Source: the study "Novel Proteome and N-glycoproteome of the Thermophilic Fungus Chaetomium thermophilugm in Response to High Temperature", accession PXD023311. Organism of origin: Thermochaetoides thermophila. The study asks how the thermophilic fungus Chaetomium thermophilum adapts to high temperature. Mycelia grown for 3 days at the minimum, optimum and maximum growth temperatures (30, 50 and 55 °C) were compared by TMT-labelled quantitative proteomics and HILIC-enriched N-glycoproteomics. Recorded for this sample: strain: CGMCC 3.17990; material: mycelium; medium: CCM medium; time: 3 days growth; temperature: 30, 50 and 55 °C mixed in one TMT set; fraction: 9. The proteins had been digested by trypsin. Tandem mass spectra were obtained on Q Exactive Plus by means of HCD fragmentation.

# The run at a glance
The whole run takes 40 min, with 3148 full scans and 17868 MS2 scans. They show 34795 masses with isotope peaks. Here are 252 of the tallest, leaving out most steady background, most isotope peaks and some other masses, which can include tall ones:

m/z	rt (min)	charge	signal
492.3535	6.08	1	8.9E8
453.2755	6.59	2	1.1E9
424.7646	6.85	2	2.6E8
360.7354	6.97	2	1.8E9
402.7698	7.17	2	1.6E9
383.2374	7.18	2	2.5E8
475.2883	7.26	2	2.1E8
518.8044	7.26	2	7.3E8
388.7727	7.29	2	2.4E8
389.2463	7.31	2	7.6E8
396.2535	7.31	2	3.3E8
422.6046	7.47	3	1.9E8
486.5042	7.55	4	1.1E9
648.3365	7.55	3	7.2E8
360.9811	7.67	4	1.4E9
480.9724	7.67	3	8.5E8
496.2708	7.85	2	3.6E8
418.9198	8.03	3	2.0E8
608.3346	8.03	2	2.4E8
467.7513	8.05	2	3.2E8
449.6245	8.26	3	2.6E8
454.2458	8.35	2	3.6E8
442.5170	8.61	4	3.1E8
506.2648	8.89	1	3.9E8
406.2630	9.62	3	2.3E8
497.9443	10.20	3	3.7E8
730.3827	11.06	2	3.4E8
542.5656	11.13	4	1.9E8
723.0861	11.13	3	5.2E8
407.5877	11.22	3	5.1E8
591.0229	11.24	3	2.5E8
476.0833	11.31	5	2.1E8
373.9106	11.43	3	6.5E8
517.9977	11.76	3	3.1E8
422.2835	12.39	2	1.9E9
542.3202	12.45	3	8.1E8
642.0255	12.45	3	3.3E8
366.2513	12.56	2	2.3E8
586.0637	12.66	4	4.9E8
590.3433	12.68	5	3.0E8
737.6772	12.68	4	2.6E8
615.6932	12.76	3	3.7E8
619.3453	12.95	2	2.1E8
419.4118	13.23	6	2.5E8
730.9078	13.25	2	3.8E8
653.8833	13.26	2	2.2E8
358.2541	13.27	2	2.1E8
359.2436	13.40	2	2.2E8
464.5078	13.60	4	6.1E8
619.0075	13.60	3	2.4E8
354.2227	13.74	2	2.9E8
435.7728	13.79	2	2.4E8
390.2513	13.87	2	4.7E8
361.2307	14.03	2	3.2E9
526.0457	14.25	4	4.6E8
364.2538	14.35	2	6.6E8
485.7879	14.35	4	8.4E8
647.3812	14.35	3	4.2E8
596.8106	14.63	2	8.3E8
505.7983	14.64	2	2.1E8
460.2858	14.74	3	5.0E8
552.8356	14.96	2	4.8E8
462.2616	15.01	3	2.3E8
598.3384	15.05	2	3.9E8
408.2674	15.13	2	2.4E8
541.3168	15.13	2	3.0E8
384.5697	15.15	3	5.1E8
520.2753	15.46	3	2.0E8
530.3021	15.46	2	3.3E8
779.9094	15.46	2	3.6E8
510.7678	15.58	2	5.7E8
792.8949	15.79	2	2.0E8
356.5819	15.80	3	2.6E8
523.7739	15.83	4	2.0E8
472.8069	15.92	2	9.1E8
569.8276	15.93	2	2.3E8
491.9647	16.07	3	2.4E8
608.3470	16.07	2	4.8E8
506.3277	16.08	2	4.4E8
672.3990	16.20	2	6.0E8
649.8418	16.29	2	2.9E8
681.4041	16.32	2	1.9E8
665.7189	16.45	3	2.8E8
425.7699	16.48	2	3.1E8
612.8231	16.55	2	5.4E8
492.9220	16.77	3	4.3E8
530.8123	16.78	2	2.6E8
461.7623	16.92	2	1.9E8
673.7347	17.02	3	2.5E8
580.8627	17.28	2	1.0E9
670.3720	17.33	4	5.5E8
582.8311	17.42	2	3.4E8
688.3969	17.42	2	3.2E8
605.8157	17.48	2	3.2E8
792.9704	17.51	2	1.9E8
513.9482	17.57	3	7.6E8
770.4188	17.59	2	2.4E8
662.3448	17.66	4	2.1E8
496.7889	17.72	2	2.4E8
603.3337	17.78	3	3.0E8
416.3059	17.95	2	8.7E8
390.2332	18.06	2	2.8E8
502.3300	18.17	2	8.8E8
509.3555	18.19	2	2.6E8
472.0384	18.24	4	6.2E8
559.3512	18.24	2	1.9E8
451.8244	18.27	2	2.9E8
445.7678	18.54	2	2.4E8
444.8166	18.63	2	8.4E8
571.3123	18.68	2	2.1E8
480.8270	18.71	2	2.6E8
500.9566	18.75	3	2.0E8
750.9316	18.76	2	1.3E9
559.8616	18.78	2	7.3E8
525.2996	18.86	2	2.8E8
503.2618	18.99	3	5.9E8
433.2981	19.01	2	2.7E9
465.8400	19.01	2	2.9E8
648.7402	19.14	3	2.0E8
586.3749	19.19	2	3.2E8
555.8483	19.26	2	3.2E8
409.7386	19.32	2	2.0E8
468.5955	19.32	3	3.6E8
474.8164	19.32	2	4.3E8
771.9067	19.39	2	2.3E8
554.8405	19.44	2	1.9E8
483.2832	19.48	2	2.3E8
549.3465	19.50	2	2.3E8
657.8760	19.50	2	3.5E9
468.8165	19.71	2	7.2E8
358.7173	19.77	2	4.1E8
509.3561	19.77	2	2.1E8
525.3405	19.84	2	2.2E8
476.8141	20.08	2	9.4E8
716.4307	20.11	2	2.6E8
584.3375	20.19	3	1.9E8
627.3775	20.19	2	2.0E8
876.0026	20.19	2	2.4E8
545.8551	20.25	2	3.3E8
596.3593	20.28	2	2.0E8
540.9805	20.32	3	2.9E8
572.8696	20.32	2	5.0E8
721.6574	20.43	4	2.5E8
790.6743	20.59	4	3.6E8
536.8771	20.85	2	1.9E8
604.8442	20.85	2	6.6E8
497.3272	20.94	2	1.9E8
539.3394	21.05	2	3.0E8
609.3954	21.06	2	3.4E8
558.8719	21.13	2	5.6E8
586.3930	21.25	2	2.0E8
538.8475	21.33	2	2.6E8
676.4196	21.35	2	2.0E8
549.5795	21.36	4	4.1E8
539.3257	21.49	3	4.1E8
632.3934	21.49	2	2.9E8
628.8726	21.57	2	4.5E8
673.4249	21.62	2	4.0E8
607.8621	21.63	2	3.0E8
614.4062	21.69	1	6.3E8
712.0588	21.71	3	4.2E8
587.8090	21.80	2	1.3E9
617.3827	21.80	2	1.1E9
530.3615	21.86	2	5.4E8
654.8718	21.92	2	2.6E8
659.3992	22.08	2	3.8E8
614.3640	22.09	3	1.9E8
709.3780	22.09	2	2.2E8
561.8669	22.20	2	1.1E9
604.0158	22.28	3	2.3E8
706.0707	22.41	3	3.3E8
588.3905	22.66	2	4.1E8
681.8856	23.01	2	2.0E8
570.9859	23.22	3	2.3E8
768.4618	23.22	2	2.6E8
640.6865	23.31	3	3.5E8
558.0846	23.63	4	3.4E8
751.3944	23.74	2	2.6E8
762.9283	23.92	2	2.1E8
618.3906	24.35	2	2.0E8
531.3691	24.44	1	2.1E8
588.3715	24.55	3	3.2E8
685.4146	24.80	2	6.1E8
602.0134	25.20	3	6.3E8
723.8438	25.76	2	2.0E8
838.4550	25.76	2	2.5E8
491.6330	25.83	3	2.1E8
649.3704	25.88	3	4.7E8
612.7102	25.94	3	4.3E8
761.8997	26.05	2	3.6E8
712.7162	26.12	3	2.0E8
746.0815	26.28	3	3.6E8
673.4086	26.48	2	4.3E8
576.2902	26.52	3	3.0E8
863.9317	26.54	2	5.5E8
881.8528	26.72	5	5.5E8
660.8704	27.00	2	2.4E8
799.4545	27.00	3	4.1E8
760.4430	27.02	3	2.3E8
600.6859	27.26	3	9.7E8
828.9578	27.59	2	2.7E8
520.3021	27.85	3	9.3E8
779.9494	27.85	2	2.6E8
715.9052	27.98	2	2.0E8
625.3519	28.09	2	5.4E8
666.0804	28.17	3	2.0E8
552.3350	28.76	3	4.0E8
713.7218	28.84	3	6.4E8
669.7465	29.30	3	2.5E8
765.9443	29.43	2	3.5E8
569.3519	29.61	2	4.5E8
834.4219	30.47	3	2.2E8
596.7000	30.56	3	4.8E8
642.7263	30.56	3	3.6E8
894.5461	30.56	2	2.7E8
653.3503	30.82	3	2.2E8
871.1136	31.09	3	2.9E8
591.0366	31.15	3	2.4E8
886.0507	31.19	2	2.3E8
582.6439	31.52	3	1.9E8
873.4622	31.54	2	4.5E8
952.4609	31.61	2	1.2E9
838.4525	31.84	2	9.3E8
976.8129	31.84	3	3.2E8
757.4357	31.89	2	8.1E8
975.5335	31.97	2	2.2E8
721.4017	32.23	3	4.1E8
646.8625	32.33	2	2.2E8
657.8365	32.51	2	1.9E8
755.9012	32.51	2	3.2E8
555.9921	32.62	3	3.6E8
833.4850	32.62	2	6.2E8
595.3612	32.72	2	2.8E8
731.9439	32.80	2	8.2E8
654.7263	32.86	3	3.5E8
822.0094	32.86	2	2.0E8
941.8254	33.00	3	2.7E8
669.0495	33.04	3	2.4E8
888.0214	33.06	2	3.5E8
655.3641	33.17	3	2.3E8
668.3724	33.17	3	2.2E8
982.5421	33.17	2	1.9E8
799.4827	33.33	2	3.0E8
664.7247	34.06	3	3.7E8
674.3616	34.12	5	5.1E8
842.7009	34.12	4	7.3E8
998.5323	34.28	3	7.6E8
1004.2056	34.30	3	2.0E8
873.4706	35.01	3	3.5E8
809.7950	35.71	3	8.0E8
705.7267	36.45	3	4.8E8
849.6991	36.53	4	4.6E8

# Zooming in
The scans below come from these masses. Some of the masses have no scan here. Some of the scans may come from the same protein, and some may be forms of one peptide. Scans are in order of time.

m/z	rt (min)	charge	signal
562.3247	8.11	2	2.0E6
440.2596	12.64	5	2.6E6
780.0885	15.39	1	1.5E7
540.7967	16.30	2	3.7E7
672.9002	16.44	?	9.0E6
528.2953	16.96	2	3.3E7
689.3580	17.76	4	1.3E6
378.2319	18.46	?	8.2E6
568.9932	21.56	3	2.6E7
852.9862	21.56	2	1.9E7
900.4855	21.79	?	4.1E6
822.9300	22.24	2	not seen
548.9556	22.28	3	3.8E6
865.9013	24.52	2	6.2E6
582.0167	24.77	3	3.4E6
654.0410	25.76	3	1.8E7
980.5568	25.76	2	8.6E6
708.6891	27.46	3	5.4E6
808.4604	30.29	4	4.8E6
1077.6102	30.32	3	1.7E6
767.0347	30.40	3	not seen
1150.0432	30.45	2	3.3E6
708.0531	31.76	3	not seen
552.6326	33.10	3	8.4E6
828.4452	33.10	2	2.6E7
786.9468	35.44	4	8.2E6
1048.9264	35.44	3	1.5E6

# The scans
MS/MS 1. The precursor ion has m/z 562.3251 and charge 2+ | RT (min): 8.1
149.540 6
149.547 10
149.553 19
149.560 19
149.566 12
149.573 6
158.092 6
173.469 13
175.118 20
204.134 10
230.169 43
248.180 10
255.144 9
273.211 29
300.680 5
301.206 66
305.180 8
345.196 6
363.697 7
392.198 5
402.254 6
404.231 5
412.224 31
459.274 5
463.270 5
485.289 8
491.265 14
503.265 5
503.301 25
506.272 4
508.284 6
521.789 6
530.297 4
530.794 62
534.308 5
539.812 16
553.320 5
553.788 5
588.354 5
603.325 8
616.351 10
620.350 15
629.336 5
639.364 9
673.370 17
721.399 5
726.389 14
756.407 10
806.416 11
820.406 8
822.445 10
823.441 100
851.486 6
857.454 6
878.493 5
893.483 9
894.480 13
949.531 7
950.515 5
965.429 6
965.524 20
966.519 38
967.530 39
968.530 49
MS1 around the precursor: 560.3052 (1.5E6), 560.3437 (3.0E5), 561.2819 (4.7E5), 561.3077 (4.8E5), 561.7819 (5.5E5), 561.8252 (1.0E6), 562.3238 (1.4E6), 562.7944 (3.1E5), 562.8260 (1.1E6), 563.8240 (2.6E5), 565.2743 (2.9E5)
Annotated peaks:
mz,ion
175.118,y1 +R
629.336,y7
726.389,y8 +P
363.697,y8^2+
823.441,y9 +P
412.224,y9^2+
301.206,b1 +[+229.1629]-A
639.364,b5
878.493,b8 +PAA
949.531,b9 +A
158.092,y1-NH3
806.416,y9-NH3
273.211,a1
553.320,precursor-H2O^2+
230.169,tag ion
Shortlist:
  [+229.1629]-APPSGPAAAR - 99%

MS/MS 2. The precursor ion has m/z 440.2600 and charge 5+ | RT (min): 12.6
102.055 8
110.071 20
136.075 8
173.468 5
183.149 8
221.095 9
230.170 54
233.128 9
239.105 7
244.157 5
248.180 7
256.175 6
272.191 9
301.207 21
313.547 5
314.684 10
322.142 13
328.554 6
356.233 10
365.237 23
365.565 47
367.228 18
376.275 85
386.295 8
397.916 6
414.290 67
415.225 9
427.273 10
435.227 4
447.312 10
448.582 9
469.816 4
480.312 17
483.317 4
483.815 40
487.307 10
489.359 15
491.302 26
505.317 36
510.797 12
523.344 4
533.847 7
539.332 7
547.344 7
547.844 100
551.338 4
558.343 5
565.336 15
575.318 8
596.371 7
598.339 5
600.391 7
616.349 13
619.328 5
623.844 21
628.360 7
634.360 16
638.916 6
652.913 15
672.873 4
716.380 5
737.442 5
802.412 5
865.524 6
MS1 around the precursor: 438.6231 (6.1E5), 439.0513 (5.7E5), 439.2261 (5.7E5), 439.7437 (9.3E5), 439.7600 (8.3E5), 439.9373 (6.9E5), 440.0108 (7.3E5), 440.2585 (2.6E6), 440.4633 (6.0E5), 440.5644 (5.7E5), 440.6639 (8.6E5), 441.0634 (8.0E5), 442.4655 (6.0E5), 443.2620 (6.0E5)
Annotated peaks: none made
Shortlist: unidentified

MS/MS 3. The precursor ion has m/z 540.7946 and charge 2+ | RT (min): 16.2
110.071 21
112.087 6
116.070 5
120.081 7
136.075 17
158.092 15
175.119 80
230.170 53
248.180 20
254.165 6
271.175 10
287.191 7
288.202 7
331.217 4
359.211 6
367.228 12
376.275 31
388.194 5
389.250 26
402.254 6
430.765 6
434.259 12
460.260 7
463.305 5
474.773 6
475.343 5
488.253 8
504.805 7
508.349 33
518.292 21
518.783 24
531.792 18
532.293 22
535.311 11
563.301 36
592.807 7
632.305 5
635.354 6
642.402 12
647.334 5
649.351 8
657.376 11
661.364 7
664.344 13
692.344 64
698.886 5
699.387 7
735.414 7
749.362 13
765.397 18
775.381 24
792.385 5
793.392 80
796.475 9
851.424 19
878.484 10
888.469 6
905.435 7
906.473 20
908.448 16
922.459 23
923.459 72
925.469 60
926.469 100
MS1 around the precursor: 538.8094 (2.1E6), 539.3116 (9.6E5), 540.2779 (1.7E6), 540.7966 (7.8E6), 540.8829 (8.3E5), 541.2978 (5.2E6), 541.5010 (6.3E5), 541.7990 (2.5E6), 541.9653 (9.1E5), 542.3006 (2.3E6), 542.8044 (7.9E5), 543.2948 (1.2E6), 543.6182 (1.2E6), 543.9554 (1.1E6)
Annotated peaks:
mz,ion
175.119,y1 +R
288.202,y2 +I
389.250,y3 +T
518.292,y4 +E
647.334,y5 +E
287.191,b1 +[+229.1629]-G
434.259,b2 +F
563.301,b3 +E
692.344,b4 +E
793.392,b5 +T
906.473,b6 +I
158.092,y1-NH3
271.175,y2-NH3
775.381,b5-H2O
888.469,b6-H2O
535.311,a3
765.397,a5
878.484,a6
531.792,precursor-H2O^2+
112.087,imm R-NH3
120.081,imm F
230.170,tag ion
532.293,precursor-H2O^2+ isotope
Shortlist:
  [+229.1629]-GFEETIR - 90%

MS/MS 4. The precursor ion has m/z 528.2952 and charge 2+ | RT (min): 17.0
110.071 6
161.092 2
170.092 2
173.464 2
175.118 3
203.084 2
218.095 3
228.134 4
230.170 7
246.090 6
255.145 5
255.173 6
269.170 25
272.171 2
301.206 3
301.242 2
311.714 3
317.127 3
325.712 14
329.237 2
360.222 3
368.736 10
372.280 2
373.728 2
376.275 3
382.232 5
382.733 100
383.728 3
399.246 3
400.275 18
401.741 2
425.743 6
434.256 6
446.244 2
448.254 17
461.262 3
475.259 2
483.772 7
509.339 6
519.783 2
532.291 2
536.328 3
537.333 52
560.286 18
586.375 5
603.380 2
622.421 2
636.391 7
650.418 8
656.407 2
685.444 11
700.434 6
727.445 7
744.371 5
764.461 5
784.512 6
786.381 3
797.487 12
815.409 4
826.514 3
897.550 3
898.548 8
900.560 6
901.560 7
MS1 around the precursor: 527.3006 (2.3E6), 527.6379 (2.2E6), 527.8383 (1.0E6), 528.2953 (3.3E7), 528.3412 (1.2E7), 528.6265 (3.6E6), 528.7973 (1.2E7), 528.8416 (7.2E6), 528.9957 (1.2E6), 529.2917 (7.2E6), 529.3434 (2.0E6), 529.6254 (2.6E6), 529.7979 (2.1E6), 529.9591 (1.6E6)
Annotated peaks:
mz,ion
161.092,y2 +AA
301.206,b1 +[+229.1629]-A
400.275,b2 +V
537.333,b3 +H
650.418,b4 +I
325.712,b4^2+
764.461,b5 +N
382.733,b5^2+
448.254,b6^2+ +M
483.772,b7^2+ +A
373.728,b5-H2O^2+
475.259,b7-NH3^2+
372.280,a2
509.339,a3
622.421,a4
519.783,precursor-NH3^2+
203.084,internal MA
218.095,internal NM-CO
228.134,internal IN
246.090,internal NM
317.127,internal NMA
110.071,imm H
230.170,tag ion
Shortlist:
  [+229.1629]-AVHINMAA - 90%
Likely interfering peptide: [+229.1629]-VASVVVPR, 2+, precursor 528.34. Ions: y1 175.118, y2 272.171, b4 586.375, y6 656.407, b5 685.444, y7 727.445, b6 784.512

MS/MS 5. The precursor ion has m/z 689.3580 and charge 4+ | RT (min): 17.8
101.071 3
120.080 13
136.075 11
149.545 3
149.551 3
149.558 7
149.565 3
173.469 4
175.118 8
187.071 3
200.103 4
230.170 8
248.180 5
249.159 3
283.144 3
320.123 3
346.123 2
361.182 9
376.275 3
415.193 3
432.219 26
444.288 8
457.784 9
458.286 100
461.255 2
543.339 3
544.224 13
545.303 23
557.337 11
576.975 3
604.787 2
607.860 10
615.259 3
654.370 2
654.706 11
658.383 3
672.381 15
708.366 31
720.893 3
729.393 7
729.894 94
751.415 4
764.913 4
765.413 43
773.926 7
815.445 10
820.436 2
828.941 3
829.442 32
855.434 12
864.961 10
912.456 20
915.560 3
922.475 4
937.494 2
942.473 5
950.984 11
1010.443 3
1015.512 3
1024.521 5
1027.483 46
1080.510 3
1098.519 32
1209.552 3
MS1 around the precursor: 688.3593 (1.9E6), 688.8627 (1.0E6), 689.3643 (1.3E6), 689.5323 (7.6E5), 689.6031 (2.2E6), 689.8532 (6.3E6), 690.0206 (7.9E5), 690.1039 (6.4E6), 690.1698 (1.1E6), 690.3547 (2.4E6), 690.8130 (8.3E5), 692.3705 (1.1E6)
Annotated peaks:
mz,ion
175.118,y1 +R
361.182,y3 +GE
432.219,y4 +A
545.303,y5 +I
708.366,y6 +Y
855.434,y7 +F
912.456,y8 +G
461.255,b3 +[+229.1629]-SSG
915.560,b5 +PK[+229.1629]
458.286,b5^2+
557.337,b7^2+ +PT
607.860,b8^2+ +T
672.381,b9^2+ +E
729.894,b10^2+ +D
765.413,b11^2+ +A
829.442,b12^2+ +Q
864.961,b13^2+ +A
415.193,y4-NH3
1080.510,y10-NH3
604.787,y11-NH3^2+
720.893,b10-H2O^2+
820.436,b12-H2O^2+
1015.512,b16-NH3^2+
187.071,internal DA
200.103,internal AQ
346.123,internal TED
544.224,internal PTTED
615.259,internal PTTEDA
101.071,imm Q
120.080,imm F
136.075,imm Y
230.170,tag ion
Shortlist:
  [+229.1629]-SSGPK[+229.1629]PTTEDAQANGFYIAGER - 99%

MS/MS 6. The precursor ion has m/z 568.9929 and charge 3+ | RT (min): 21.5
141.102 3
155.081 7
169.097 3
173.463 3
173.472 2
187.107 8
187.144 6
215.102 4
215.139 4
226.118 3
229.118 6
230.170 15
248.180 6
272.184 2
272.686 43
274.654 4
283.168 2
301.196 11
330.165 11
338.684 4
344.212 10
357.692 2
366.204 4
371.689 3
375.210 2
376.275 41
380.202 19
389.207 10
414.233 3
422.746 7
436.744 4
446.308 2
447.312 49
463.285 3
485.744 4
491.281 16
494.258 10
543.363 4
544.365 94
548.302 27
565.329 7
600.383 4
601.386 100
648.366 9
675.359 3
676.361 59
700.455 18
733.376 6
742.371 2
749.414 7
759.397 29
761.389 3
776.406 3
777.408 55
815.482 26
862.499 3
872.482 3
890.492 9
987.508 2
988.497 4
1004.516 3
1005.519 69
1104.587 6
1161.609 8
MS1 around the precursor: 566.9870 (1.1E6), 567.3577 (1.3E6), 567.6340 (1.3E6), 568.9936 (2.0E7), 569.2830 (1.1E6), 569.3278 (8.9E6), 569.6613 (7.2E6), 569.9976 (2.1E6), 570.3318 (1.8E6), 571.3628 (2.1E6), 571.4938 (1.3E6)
Annotated peaks:
mz,ion
376.275,y1 +K[+229.1629]
447.312,y2 +A
544.365,y3 +P
272.686,y3^2+
601.386,y4 +G
301.196,y4^2+
700.455,y5 +V
815.482,y6 +D
344.212,b1 +[+229.1629]-N
491.281,b2 +F
548.302,b3 +G
676.361,b4 +Q
777.408,b5 +T
890.492,b6 +I
1005.519,b7 +D
1104.587,b8 +V
1161.609,b9 +G
759.397,b5-H2O
872.482,b6-H2O
987.508,b7-H2O
988.497,b7-NH3
463.285,a2
648.366,a4
749.414,a5
862.499,a6
141.102,internal PA-CO
155.081,internal GP
169.097,internal PA
187.107,internal DV-CO
187.144,internal TI-CO
215.102,internal DV
215.139,internal TI
226.118,internal GPA
229.118,internal ID
330.165,internal TID
230.170,tag ion
Shortlist:
  [+229.1629]-NFGQTIDVGPAK[+229.1629] - 99%

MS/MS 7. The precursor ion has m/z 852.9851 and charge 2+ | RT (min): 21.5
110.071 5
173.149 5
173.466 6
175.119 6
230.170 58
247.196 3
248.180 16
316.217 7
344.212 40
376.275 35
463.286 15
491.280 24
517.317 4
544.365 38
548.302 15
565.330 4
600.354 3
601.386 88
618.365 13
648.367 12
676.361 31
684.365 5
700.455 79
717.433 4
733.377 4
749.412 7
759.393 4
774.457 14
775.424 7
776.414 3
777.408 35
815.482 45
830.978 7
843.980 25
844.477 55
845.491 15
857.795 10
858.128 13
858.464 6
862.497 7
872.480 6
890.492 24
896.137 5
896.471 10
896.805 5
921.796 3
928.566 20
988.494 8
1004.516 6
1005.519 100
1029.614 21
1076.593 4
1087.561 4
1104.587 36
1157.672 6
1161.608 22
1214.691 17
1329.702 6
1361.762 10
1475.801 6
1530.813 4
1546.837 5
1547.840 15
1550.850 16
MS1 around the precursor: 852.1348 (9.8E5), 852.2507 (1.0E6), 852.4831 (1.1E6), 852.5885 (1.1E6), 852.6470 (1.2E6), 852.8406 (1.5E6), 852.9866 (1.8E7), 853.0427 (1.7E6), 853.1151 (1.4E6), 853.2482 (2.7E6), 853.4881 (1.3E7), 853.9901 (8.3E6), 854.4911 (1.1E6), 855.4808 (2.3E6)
Same neutral mass as scan 6, at another charge and at about the same time. Recurring here: that scan's b7, b8, b9, y1, y3, y4, y5 and y6.
Annotated peaks:
mz,ion
376.275,y1 +K[+229.1629]
544.365,y3 +PA
601.386,y4 +G
700.455,y5 +V
815.482,y6 +D
928.566,y7 +I
1029.614,y8 +T
1157.672,y9 +Q
1214.691,y10 +G
1361.762,y11 +F
344.212,b1 +[+229.1629]-N
491.280,b2 +F
548.302,b3 +G
676.361,b4 +Q
777.408,b5 +T
890.492,b6 +I
1005.519,b7 +D
1104.587,b8 +V
1161.608,b9 +G
1329.702,b11 +PA
759.393,b5-H2O
872.480,b6-H2O
988.494,b7-NH3
1087.561,b8-NH3
316.217,a1
463.286,a2
648.367,a4
749.412,a5
862.497,a6
1076.593,a8
843.980,precursor-H2O^2+
844.477,precursor-NH3^2+
230.170,tag ion
Shortlist:
  [+229.1629]-NFGQTIDVGPAK[+229.1629] - 99%

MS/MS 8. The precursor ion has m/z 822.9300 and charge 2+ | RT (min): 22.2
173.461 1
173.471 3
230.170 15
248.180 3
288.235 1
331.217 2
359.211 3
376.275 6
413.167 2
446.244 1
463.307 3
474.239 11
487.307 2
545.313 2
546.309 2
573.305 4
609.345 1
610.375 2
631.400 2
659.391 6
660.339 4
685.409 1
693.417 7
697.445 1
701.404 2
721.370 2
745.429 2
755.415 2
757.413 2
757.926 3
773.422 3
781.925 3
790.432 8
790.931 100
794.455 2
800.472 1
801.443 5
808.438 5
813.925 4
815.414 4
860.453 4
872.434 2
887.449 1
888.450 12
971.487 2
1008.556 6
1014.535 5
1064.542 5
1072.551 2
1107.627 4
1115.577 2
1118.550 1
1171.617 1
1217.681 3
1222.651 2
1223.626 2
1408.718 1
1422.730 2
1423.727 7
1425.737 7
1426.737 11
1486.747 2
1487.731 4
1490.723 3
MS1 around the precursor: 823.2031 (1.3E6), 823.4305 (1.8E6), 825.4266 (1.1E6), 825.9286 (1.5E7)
Annotated peaks:
mz,ion
376.275,y1 +K[+229.1629]
463.307,y2 +S
610.375,y3 +F
757.413,y4 +M[+15.9949]
872.434,y5 +D
1072.551,y7 +SI
1171.617,y8 +V
359.211,b1 +[+229.1629]-E
474.239,b2 +D
573.305,b3 +V
660.339,b4 +S
773.422,b5 +I
888.450,b6 +D
808.438,y5-CH4SO
1008.556,y7-CH4SO
1107.627,y8-CH4SO
1222.651,y9-CH4SO
755.415,b5-H2O
971.487,b7-CH4SO
1118.550,b8-CH4SO
331.217,a1
446.244,a2
545.313,a3
745.429,a5
860.453,a6
790.931,precursor-CH4SO^2+
813.925,precursor-H2O^2+
230.170,tag ion
Shortlist:
  [+229.1629]-EDVSIDM[+15.9949]FSK[+229.1629] - 99%

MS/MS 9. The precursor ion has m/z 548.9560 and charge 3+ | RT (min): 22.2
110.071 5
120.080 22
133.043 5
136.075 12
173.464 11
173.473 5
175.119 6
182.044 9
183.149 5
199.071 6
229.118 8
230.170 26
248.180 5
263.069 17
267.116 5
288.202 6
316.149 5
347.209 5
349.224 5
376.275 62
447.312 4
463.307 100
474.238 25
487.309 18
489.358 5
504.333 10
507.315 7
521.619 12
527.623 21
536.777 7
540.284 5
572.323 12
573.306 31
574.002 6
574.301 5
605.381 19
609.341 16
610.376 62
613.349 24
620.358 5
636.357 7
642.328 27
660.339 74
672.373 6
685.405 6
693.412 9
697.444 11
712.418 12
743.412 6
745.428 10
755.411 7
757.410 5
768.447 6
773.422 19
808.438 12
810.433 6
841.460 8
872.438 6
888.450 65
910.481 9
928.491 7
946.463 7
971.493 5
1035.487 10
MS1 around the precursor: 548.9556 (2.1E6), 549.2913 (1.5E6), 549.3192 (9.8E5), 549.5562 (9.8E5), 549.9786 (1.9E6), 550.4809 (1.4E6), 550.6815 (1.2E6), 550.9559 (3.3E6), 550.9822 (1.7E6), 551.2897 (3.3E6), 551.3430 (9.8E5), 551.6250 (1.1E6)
Same neutral mass as scan 8, in a different charge state and at about the same time. Shared peaks include scan 8's b4, b5, b6, y1, y2, y3, y4 and y5.
Annotated peaks:
mz,ion
376.275,y1 +K[+229.1629]
463.307,y2 +S
610.376,y3 +F
757.410,y4 +M[+15.9949]
872.438,y5 +D
536.777,y7^2+ +SI
474.238,b2 +[+229.1629]-ED
573.306,b3 +V
660.339,b4 +S
773.422,b5 +I
888.450,b6 +D
1035.487,b7 +M[+15.9949]
693.412,y4-CH4SO
808.438,y5-CH4SO
642.328,b4-H2O
755.411,b5-H2O
971.493,b7-CH4SO
745.428,a5
527.623,precursor-CH4SO^3+
229.118,internal ID
263.069,internal DM[+15.9949]
316.149,internal SID
120.080,imm F
230.170,tag ion
Shortlist:
  [+229.1629]-EDVSIDM[+15.9949]FSK[+229.1629] - 99%
Likely interfering peptide: [+229.1629]-GPASAVESLTQK[+229.1629], 3+, precursor 549.32. Ions: y2 504.333, y3 605.381, b5 613.349, b6 712.418, b7 841.460, b8 928.491

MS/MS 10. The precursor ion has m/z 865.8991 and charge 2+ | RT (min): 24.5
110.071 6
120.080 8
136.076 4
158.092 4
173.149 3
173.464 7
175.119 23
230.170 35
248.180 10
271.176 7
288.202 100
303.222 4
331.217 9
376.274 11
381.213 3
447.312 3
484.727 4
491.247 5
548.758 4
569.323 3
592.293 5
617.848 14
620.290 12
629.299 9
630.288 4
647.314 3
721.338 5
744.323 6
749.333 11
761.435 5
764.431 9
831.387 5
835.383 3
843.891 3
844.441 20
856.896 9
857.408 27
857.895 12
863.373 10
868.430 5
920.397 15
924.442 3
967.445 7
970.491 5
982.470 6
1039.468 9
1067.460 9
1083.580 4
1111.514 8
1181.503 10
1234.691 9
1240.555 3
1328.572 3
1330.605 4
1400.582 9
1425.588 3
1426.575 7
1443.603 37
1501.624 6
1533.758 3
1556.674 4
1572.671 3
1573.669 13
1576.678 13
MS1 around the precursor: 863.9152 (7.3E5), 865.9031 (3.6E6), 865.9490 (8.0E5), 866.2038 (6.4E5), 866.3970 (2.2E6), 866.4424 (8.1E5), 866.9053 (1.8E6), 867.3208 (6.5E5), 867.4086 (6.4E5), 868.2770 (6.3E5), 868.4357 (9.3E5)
Annotated peaks:
mz,ion
175.119,y1 +R
288.202,y2 +L
868.430,y7
982.470,y8 +N
1111.514,y9 +E
1240.555,y10 +E
1400.582,y11 +C[+57.0215]
331.217,b1 +[+229.1629]-T
491.247,b2 +C[+57.0215]
620.290,b3 +E
749.333,b4 +E
863.373,b5 +N
920.397,b6 +G
1067.460,b7 +F
1181.503,b8 +N
1328.572,b9 +F
1443.603,b10 +D
1556.674,b11 +L
158.092,y1-NH3
271.176,y2-NH3
647.314,y5-NH3
1425.588,b10-H2O
1426.575,b10-NH3
303.222,a1
592.293,a3
721.338,a4
835.383,a5
1039.468,a7
856.896,precursor-H2O^2+
120.080,imm F
230.170,tag ion
Shortlist:
  [+229.1629]-TC[+57.0215]EENGFNFDLR - 99%

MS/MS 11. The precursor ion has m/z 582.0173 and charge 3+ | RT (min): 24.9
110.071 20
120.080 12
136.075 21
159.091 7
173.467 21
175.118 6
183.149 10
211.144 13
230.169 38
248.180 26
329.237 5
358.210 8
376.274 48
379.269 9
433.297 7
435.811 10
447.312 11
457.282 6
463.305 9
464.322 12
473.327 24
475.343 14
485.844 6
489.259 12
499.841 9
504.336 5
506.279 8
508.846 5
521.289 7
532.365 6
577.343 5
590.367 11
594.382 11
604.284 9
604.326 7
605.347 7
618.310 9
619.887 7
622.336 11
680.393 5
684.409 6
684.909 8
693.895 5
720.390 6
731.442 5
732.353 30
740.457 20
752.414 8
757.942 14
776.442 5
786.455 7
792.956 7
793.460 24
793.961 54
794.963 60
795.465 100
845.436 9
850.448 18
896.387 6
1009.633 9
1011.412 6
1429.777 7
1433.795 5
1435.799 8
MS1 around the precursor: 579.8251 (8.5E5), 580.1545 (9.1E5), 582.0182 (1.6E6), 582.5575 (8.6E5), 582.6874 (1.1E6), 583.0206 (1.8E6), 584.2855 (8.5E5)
Annotated peaks:
mz,ion
376.274,y1 +K[+229.1629]
619.887,y6^2+
684.409,y7^2+ +E
506.279,b2 +[+229.1629]-FE
605.347,b3 +V
752.414,b4 +F
120.080,imm F
230.169,tag ion
684.909,y7^2+ isotope
Shortlist:
  [+229.1629]-FEVFVC[+57.0215]K[+229.1629]K[+229.1629] - 90%

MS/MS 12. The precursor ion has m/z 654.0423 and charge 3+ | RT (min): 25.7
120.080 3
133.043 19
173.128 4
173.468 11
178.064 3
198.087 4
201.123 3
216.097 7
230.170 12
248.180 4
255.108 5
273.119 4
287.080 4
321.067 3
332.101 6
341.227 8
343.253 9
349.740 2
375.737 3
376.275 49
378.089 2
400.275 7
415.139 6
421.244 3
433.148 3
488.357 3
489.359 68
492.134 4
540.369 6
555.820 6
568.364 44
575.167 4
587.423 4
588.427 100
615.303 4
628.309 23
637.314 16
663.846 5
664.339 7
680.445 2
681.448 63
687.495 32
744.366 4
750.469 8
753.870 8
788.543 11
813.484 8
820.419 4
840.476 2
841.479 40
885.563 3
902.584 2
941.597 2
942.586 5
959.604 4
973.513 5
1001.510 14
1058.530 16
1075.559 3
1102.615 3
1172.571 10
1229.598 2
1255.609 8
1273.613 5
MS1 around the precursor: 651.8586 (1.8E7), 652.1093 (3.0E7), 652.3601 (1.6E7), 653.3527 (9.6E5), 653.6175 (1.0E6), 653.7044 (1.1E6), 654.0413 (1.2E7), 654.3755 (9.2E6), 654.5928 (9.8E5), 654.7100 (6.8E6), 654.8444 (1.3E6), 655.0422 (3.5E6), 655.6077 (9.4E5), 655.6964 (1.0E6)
Annotated peaks:
mz,ion
376.275,y1 +K[+229.1629]
489.359,y2 +L
588.427,y3 +V
687.495,y4 +V
788.543,y5 +T
902.584,y6 +N
959.604,y7 +G
343.253,b1 +[+229.1629]-L
400.275,b2 +G
568.364,b4 +PA
681.448,b5 +L
841.479,b6 +C[+57.0215]
1001.510,b7 +C[+57.0215]
1058.530,b8 +G
1172.571,b9 +N
1273.613,b10 +T
885.563,y6-NH3
941.597,y7-H2O
942.586,y7-NH3
1102.615,y8-NH3
1255.609,b10-H2O
540.369,a4
813.484,a6
973.513,a7
173.128,internal TV-CO
198.087,internal NT-H2O
201.123,internal TV
216.097,internal NT
255.108,internal GNT-H2O
273.119,internal GNT
321.067,internal C[+57.0215]C[+57.0215]
332.101,internal C[+57.0215]GN
378.089,internal C[+57.0215]C[+57.0215]G
433.148,internal C[+57.0215]GNT
492.134,internal C[+57.0215]C[+57.0215]GN
133.043,imm C(cam)
230.170,tag ion
Shortlist:
  [+229.1629]-LGPALC[+57.0215]C[+57.0215]GNTVVLK[+229.1629] - 99%

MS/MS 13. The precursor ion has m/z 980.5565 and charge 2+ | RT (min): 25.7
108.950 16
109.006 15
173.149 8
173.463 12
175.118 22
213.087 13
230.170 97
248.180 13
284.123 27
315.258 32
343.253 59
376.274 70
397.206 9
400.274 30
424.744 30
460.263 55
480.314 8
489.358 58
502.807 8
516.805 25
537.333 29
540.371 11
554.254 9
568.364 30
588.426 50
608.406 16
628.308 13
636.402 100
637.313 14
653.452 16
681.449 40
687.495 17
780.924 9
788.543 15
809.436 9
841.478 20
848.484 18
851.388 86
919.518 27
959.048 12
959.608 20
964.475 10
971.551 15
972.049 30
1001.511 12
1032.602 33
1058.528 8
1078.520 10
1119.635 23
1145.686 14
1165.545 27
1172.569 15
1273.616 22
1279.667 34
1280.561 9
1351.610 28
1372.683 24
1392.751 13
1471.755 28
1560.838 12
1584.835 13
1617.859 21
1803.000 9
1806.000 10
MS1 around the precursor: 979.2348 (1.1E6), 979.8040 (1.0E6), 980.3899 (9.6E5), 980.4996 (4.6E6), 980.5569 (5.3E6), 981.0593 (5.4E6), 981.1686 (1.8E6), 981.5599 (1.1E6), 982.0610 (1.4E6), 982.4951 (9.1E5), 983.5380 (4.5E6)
The same neutral mass as scan 12, at another charge and at about the same time. The peaks in common include scan 12's b9, b10, y1, y2, y3, y4, y5 and y7.
Annotated peaks:
mz,ion
376.274,y1 +K[+229.1629]
489.358,y2 +L
588.426,y3 +V
687.495,y4 +V
788.543,y5 +T
959.608,y7 +GN
1119.635,y8 +C[+57.0215]
1279.667,y9 +C[+57.0215]
1392.751,y10 +L
1560.838,y12 +PA
780.924,y12^2+
1617.859,y13 +G
809.436,y13^2+
343.253,b1 +[+229.1629]-L
400.274,b2 +G
568.364,b4 +PA
681.449,b5 +L
841.478,b6 +C[+57.0215]
1001.511,b7 +C[+57.0215]
1058.528,b8 +G
1172.569,b9 +N
1273.616,b10 +T
1372.683,b11 +V
1471.755,b12 +V
1584.835,b13 +L
315.258,a1
540.371,a4
653.452,a5
971.551,precursor-H2O^2+
972.049,precursor-NH3^2+
230.170,tag ion
Shortlist:
  [+229.1629]-LGPALC[+57.0215]C[+57.0215]GNTVVLK[+229.1629] - 99%

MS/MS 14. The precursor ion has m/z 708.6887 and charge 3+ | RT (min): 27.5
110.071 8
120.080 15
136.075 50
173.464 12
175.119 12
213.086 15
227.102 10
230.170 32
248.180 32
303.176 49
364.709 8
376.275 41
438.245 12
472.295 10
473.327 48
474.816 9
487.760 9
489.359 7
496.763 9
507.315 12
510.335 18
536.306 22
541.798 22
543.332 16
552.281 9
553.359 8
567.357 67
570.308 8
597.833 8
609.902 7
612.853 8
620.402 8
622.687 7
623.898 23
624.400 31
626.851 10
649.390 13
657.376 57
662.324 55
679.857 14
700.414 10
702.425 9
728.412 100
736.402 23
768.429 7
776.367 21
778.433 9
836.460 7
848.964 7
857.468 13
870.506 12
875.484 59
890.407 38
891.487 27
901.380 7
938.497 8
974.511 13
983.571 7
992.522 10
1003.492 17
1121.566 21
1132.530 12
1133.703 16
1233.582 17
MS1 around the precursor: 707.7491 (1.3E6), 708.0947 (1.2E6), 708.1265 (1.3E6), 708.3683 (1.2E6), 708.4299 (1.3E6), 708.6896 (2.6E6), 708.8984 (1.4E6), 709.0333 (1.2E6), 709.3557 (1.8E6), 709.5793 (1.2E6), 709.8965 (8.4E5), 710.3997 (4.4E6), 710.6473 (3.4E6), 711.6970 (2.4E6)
Annotated peaks:
mz,ion
175.119,y1 +R
303.176,y2 +Q
662.324,y5 +PFD
776.367,y6 +N
890.407,y7 +N
1003.492,y8 +L
1132.530,y9 +E
1233.582,y10 +T
472.295,b2 +[+229.1629]-EI
543.332,b3 +A
657.376,b4 +N
728.412,b5 +A
992.522,b7 +YT
1121.566,b8 +E
974.511,b7-H2O
700.414,a5
120.080,imm F
136.075,imm Y
230.170,tag ion
Shortlist:
  [+229.1629]-EIANAYTELNNPFDQR - 99%

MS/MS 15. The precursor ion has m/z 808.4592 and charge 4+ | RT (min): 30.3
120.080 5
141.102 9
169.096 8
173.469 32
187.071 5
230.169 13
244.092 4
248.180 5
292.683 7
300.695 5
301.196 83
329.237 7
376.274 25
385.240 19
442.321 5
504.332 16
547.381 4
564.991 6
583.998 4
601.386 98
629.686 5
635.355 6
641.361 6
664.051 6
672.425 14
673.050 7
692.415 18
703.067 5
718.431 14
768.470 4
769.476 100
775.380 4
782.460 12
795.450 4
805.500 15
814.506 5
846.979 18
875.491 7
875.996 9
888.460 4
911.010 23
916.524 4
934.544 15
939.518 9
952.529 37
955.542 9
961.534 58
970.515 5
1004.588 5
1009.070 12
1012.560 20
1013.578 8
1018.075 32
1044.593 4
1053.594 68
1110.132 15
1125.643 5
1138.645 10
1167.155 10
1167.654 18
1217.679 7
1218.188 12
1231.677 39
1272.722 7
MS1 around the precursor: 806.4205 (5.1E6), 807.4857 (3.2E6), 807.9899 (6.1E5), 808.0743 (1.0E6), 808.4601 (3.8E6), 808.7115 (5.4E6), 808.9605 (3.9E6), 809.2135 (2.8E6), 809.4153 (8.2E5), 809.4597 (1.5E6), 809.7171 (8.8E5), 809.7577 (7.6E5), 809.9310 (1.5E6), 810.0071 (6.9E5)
Annotated peaks:
mz,ion
376.274,y1 +K[+229.1629]
504.332,y2 +Q
601.386,y3 +P
301.196,y3^2+
672.425,y4 +A
769.476,y5 +P
385.240,y5^2+
955.542,y7 +GE
1012.560,y8 +G
1125.643,y9 +L
329.237,b1 +[+229.1629]-V
442.321,b2 +L
692.415,b4 +SY
805.500,b5 +I
934.544,b6 +E
718.431,b9^2+ +SGK[+229.1629]
782.460,b10^2+ +Q
846.979,b11^2+ +E
875.491,b12^2+ +G
911.010,b13^2+ +A
961.534,b14^2+ +T
1018.075,b15^2+ +I
1053.594,b16^2+ +A
1110.132,b17^2+ +L
1138.645,b18^2+ +G
1167.155,b19^2+ +G
1231.677,b20^2+ +E
292.683,y3-NH3^2+
916.524,b6-H2O
952.529,b14-H2O^2+
1009.070,b15-H2O^2+
1044.593,b16-H2O^2+
141.102,internal PA-CO
169.096,internal PA
187.071,internal EG
244.092,internal GGE
230.169,tag ion
875.996,b12^2+ isotope
1167.654,b19^2+ isotope
Shortlist:
  [+229.1629]-VLSYIESGK[+229.1629]QEGATIALGGEPAPQK[+229.1629] - 99%

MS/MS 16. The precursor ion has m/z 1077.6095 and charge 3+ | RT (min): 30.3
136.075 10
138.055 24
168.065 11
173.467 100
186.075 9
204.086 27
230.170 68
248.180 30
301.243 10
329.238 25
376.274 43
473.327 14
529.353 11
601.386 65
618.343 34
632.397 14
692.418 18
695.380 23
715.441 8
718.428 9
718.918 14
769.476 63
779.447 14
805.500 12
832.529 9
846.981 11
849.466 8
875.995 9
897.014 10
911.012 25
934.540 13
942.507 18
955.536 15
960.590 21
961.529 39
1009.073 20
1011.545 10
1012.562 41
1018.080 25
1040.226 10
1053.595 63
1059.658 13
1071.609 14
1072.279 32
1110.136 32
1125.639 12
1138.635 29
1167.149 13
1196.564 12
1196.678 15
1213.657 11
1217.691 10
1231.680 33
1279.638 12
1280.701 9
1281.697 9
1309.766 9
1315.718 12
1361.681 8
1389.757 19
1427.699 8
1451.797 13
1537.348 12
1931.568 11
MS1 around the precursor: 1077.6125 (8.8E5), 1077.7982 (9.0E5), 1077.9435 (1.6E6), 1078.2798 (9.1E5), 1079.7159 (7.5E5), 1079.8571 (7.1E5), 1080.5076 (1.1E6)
Same neutral mass as scan 15, in a different charge state and at about the same time. The peaks in common include scan 15's b19^2+, b20^2+, y1, y3, y5, y7, y8 and y9.
Annotated peaks:
mz,ion
376.274,y1 +K[+229.1629]
601.386,y3 +PQ
769.476,y5 +PA
955.536,y7 +GE
1012.562,y8 +G
1125.639,y9 +L
1196.678,y10 +A
1309.766,y11 +I
1213.657,y20^2+
1451.797,y24^2+
329.238,b1 +[+229.1629]-V
529.353,b3 +LS
692.418,b4 +Y
805.500,b5 +I
934.540,b6 +E
718.428,b9^2+ +SGK[+229.1629]
846.981,b11^2+ +QE
911.012,b13^2+ +GA
961.529,b14^2+ +T
1018.080,b15^2+ +I
1053.595,b16^2+ +A
1110.136,b17^2+ +L
1138.635,b18^2+ +G
1167.149,b19^2+ +G
1231.680,b20^2+ +E
1315.718,b22^2+ +PA
1009.073,b15-H2O^2+
301.243,a1
1071.609,precursor-H2O^3+
136.075,imm Y
230.170,tag ion
Shortlist:
  [+229.1629]-VLSYIESGK[+229.1629]QEGATIALGGEPAPQK[+229.1629] - 99%

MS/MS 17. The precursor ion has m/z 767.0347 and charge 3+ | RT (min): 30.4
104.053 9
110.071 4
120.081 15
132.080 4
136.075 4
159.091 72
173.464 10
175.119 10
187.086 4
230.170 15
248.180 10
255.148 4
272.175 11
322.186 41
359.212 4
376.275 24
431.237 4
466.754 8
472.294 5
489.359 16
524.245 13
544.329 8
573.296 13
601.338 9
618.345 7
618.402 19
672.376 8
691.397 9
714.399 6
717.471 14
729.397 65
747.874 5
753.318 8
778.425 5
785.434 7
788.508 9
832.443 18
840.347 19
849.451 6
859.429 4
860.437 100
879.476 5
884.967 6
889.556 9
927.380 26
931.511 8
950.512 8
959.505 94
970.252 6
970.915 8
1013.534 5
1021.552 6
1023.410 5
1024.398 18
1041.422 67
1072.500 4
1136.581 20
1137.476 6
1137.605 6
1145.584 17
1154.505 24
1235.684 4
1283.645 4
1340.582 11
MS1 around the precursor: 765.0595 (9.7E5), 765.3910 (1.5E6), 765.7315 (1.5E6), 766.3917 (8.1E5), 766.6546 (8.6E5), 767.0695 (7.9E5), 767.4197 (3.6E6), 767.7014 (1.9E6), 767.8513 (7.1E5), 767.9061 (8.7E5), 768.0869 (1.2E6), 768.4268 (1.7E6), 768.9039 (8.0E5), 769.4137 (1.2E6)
Annotated peaks:
mz,ion
175.119,y1 +R
322.186,y2 +F
524.245,y4 +SD
753.318,y6 +ND
840.347,y7 +S
927.380,y8 +S
1041.422,y9 +N
1154.505,y10 +I
1340.582,y11 +W
359.212,b1 +[+229.1629]-E
472.294,b2 +I
601.338,b3 +E
672.376,b4 +A
729.397,b5 +G
860.437,b6 +M
959.505,b7 +V
1145.584,b8 +W
1023.410,y9-H2O
1024.398,y9-NH3
1137.476,y10-NH3
832.443,a6
931.511,a7
104.053,imm M
120.081,imm F
159.091,imm W
230.170,tag ion
Shortlist:
  [+229.1629]-EIEAGMVWINSSNDSDFR - 99%
Likely interfering peptide: [+229.1629]-SQVFSTAADFQTAVEIK[+229.1629], 3+, precursor 767.42. Ions: y1 376.275, y2 489.359, b3 544.329, y3 618.402, b4 691.397, y4 717.471, b5 778.425, y5 788.508, b6 879.476, y6 889.556, b7 950.512, b8 1021.552, b9 1136.581, b10 1283.645

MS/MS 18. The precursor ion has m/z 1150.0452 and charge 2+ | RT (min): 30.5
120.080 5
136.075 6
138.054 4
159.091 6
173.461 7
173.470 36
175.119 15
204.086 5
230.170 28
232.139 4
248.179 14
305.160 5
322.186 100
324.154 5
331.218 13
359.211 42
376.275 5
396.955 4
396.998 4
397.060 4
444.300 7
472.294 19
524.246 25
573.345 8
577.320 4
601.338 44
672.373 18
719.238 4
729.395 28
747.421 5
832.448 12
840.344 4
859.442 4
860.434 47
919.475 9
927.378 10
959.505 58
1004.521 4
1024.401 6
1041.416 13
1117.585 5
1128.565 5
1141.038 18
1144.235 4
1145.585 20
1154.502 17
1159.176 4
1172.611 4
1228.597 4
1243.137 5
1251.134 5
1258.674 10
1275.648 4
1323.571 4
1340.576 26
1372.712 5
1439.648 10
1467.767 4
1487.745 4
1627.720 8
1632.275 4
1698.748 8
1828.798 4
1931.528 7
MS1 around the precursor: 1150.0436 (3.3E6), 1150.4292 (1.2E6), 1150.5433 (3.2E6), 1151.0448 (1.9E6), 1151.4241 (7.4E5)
Same neutral mass as scan 17, in a different charge state and at about the same time. The peaks in common include scan 17's y1, y2, y4, y7, y8, y9, y10 and y11.
Annotated peaks:
mz,ion
175.119,y1 +R
322.186,y2 +F
524.246,y4 +SD
840.344,y7 +SND
927.378,y8 +S
1041.416,y9 +N
1154.502,y10 +I
1340.576,y11 +W
1439.648,y12 +V
1627.720,y14 +GM
1698.748,y15 +A
359.211,b1 +[+229.1629]-E
472.294,b2 +I
601.338,b3 +E
672.373,b4 +A
729.395,b5 +G
860.434,b6 +M
959.505,b7 +V
1145.585,b8 +W
1258.674,b9 +I
1372.712,b10 +N
305.160,y2-NH3
1024.401,y9-NH3
331.218,a1
444.300,a2
573.345,a3
1117.585,a8
1141.038,precursor-H2O^2+
120.080,imm F
159.091,imm W
230.170,tag ion
Shortlist:
  [+229.1629]-EIEAGMVWINSSNDSDFR - 99%

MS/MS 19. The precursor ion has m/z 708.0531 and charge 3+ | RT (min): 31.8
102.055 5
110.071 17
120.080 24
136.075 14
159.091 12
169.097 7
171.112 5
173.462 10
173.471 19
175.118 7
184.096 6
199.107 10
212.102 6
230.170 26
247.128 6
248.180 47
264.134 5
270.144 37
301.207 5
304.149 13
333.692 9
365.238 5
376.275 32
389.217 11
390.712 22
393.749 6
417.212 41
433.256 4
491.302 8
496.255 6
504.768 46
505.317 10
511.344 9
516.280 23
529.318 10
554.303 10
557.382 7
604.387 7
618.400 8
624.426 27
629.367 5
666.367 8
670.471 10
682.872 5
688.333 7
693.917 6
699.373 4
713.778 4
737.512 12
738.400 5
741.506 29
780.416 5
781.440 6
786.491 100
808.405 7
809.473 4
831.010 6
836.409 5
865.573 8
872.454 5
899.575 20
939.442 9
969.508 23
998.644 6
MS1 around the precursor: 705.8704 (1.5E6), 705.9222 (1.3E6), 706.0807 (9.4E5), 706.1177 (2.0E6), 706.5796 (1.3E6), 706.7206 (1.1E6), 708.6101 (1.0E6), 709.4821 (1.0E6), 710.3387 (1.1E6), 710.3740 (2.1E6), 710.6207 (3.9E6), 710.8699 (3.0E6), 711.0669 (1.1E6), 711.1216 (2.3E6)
Annotated peaks: none made
Shortlist: no peptide assigned

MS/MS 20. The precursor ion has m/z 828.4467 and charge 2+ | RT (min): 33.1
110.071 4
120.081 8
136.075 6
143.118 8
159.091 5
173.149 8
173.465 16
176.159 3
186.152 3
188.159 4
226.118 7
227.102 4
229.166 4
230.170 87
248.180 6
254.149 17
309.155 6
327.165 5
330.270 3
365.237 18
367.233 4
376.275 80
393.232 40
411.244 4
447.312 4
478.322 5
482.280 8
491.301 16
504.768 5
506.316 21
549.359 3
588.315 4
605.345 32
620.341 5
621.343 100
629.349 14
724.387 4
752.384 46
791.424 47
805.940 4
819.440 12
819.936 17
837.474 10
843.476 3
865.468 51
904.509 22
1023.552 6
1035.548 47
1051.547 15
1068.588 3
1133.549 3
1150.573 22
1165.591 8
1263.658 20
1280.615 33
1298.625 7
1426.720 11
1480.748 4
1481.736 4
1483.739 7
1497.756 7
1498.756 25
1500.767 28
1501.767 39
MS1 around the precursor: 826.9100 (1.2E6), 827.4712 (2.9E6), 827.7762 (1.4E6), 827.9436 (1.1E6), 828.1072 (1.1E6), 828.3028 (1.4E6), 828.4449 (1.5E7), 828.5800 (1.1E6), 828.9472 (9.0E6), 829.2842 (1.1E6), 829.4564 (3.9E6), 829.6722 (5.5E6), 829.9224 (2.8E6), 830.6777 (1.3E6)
Annotated peaks:
mz,ion
376.275,y1 +K[+229.1629]
491.301,y2 +D
605.345,y3 +N
791.424,y4 +W
904.509,y5 +L
1035.548,y6 +M
1150.573,y7 +D
1263.658,y8 +L
393.232,b1 +[+229.1629]-Y
506.316,b2 +L
621.343,b3 +D
752.384,b4 +M
865.468,b5 +L
1051.547,b6 +W
1165.591,b7 +N
1280.615,b8 +D
588.315,y3-NH3
1133.549,y7-NH3
365.237,a1
478.322,a2
724.387,a4
837.474,a5
1023.552,a6
819.440,precursor-H2O^2+
819.936,precursor-NH3^2+
136.075,imm Y
159.091,imm W
230.170,tag ion
Shortlist:
  [+229.1629]-YLDMLWNDK[+229.1629] - 99%

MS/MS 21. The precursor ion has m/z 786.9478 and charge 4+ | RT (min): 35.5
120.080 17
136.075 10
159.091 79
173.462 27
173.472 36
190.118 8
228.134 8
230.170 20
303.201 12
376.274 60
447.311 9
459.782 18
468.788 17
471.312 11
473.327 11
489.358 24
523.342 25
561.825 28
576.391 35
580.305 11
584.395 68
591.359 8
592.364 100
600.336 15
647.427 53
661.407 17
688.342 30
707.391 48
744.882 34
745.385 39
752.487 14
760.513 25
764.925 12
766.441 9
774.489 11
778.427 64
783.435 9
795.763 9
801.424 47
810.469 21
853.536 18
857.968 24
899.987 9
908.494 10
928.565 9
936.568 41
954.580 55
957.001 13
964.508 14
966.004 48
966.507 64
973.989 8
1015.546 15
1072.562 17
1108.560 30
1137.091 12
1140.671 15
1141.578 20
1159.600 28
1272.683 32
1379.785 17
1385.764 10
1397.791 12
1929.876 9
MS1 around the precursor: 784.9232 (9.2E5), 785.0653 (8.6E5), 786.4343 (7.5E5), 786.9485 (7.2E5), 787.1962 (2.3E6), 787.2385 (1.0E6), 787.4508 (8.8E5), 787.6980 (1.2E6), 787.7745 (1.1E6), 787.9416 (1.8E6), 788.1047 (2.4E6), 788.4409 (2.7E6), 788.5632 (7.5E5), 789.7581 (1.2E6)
Annotated peaks:
mz,ion
376.274,y1 +K[+229.1629]
489.358,y2 +L
576.391,y3 +S
647.427,y4 +A
760.513,y5 +L
688.342,b10^2+
744.882,b11^2+ +I
801.424,b12^2+ +L
857.968,b13^2+ +L
908.494,b14^2+ +T
966.004,b15^2+ +D
1015.546,b16^2+ +V
795.763,b19^3+ +QNL
899.987,b14-NH3^2+
957.001,b15-H2O^2+
230.170,tag ion
745.385,b11^2+ isotope
966.507,b15^2+ isotope
Shortlist:
  [+229.1629]-HIVQEGSHEEILLTDVQNLLASLK[+229.1629] - 99%

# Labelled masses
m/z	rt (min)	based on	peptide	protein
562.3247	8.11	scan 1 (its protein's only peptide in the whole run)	[+229.1629]-APPSGPAAAR	Uncharacterized protein (G0RXZ7) (rests on one peptide)
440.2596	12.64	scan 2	no label	-
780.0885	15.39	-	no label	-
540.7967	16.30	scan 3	[+229.1629]-GFEETIR	Eukaryotic translation initiation factor 3 subunit K (G0S2Z7)
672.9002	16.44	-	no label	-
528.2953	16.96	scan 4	[+229.1629]-AVHINMAA	aldehyde dehydrogenase (NAD(+)) (G0S5B6)
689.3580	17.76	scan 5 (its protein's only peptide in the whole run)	[+229.1629]-SSGPK[+229.1629]PTTEDAQANGFYIAGER	Profilin (G0S593) (rests on one peptide)
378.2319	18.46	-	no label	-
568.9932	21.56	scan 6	[+229.1629]-NFGQTIDVGPAK[+229.1629]	aldehyde dehydrogenase (NAD(+)) (G0S5B6)
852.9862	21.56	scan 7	[+229.1629]-NFGQTIDVGPAK[+229.1629]	aldehyde dehydrogenase (NAD(+)) (G0S5B6)
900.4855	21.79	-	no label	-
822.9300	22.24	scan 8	[+229.1629]-EDVSIDM[+15.9949]FSK[+229.1629]	Eukaryotic translation initiation factor 3 subunit K (G0S2Z7)
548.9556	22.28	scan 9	[+229.1629]-EDVSIDM[+15.9949]FSK[+229.1629]	Eukaryotic translation initiation factor 3 subunit K (G0S2Z7)
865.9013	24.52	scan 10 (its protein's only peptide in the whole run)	[+229.1629]-TC[+57.0215]EENGFNFDLR	Methylenetetrahydrofolate dehydrogenase [NAD(+)] (G0S093) (rests on one peptide)
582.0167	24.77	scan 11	[+229.1629]-FEVFVC[+57.0215]K[+229.1629]K[+229.1629]	Probable lysine--tRNA ligase, cytoplasmic (G0S934)
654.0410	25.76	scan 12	[+229.1629]-LGPALC[+57.0215]C[+57.0215]GNTVVLK[+229.1629]	aldehyde dehydrogenase (NAD(+)) (G0S5B6)
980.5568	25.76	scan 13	[+229.1629]-LGPALC[+57.0215]C[+57.0215]GNTVVLK[+229.1629]	aldehyde dehydrogenase (NAD(+)) (G0S5B6)
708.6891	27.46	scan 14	[+229.1629]-EIANAYTELNNPFDQR	Probable lysine--tRNA ligase, cytoplasmic (G0S934)
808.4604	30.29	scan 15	[+229.1629]-VLSYIESGK[+229.1629]QEGATIALGGEPAPQK[+229.1629]	aldehyde dehydrogenase (NAD(+)) (G0S5B6)
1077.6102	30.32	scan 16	[+229.1629]-VLSYIESGK[+229.1629]QEGATIALGGEPAPQK[+229.1629]	aldehyde dehydrogenase (NAD(+)) (G0S5B6)
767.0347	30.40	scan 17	[+229.1629]-EIEAGMVWINSSNDSDFR	aldehyde dehydrogenase (NAD(+)) (G0S5B6)
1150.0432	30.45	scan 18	[+229.1629]-EIEAGMVWINSSNDSDFR	aldehyde dehydrogenase (NAD(+)) (G0S5B6)
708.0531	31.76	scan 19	no label	-
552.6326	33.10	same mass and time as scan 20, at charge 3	[+229.1629]-YLDMLWNDK[+229.1629]	Probable lysine--tRNA ligase, cytoplasmic (G0S934)
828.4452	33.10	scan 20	[+229.1629]-YLDMLWNDK[+229.1629]	Probable lysine--tRNA ligase, cytoplasmic (G0S934)
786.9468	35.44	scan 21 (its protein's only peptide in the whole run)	[+229.1629]-HIVQEGSHEEILLTDVQNLLASLK[+229.1629]	tRNA (uracil(54)-C(5))-methyltransferase (G0S239) (rests on one peptide)
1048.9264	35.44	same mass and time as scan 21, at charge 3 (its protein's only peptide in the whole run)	[+229.1629]-HIVQEGSHEEILLTDVQNLLASLK[+229.1629]	tRNA (uracil(54)-C(5))-methyltransferase (G0S239) (rests on one peptide)

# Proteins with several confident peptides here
- Scans 3, 8 and 9: 2 peptides of Eukaryotic translation initiation factor 3 subunit K (CTHT_0019100, G0S2Z7, Chaetomium thermophilum). These scans cover residues 156-162 and 228-237 of its 247 residues.
- Scans 4, 6, 7, 12, 13, 15, 16, 17 and 18: 5 peptides of aldehyde dehydrogenase (NAD(+)) (CTHT_0024230, G0S5B6, Chaetomium thermophilum). These scans cover residues 137-148, 177-190, 351-375, 445-462 and 490-497 of its 497 residues.
- Scans 11, 14 and 20: 3 peptides of Probable lysine--tRNA ligase, cytoplasmic (CTHT_0044380, G0S934, Chaetomium thermophilum). These scans cover residues 250-258 and 503-526 of its 656 residues.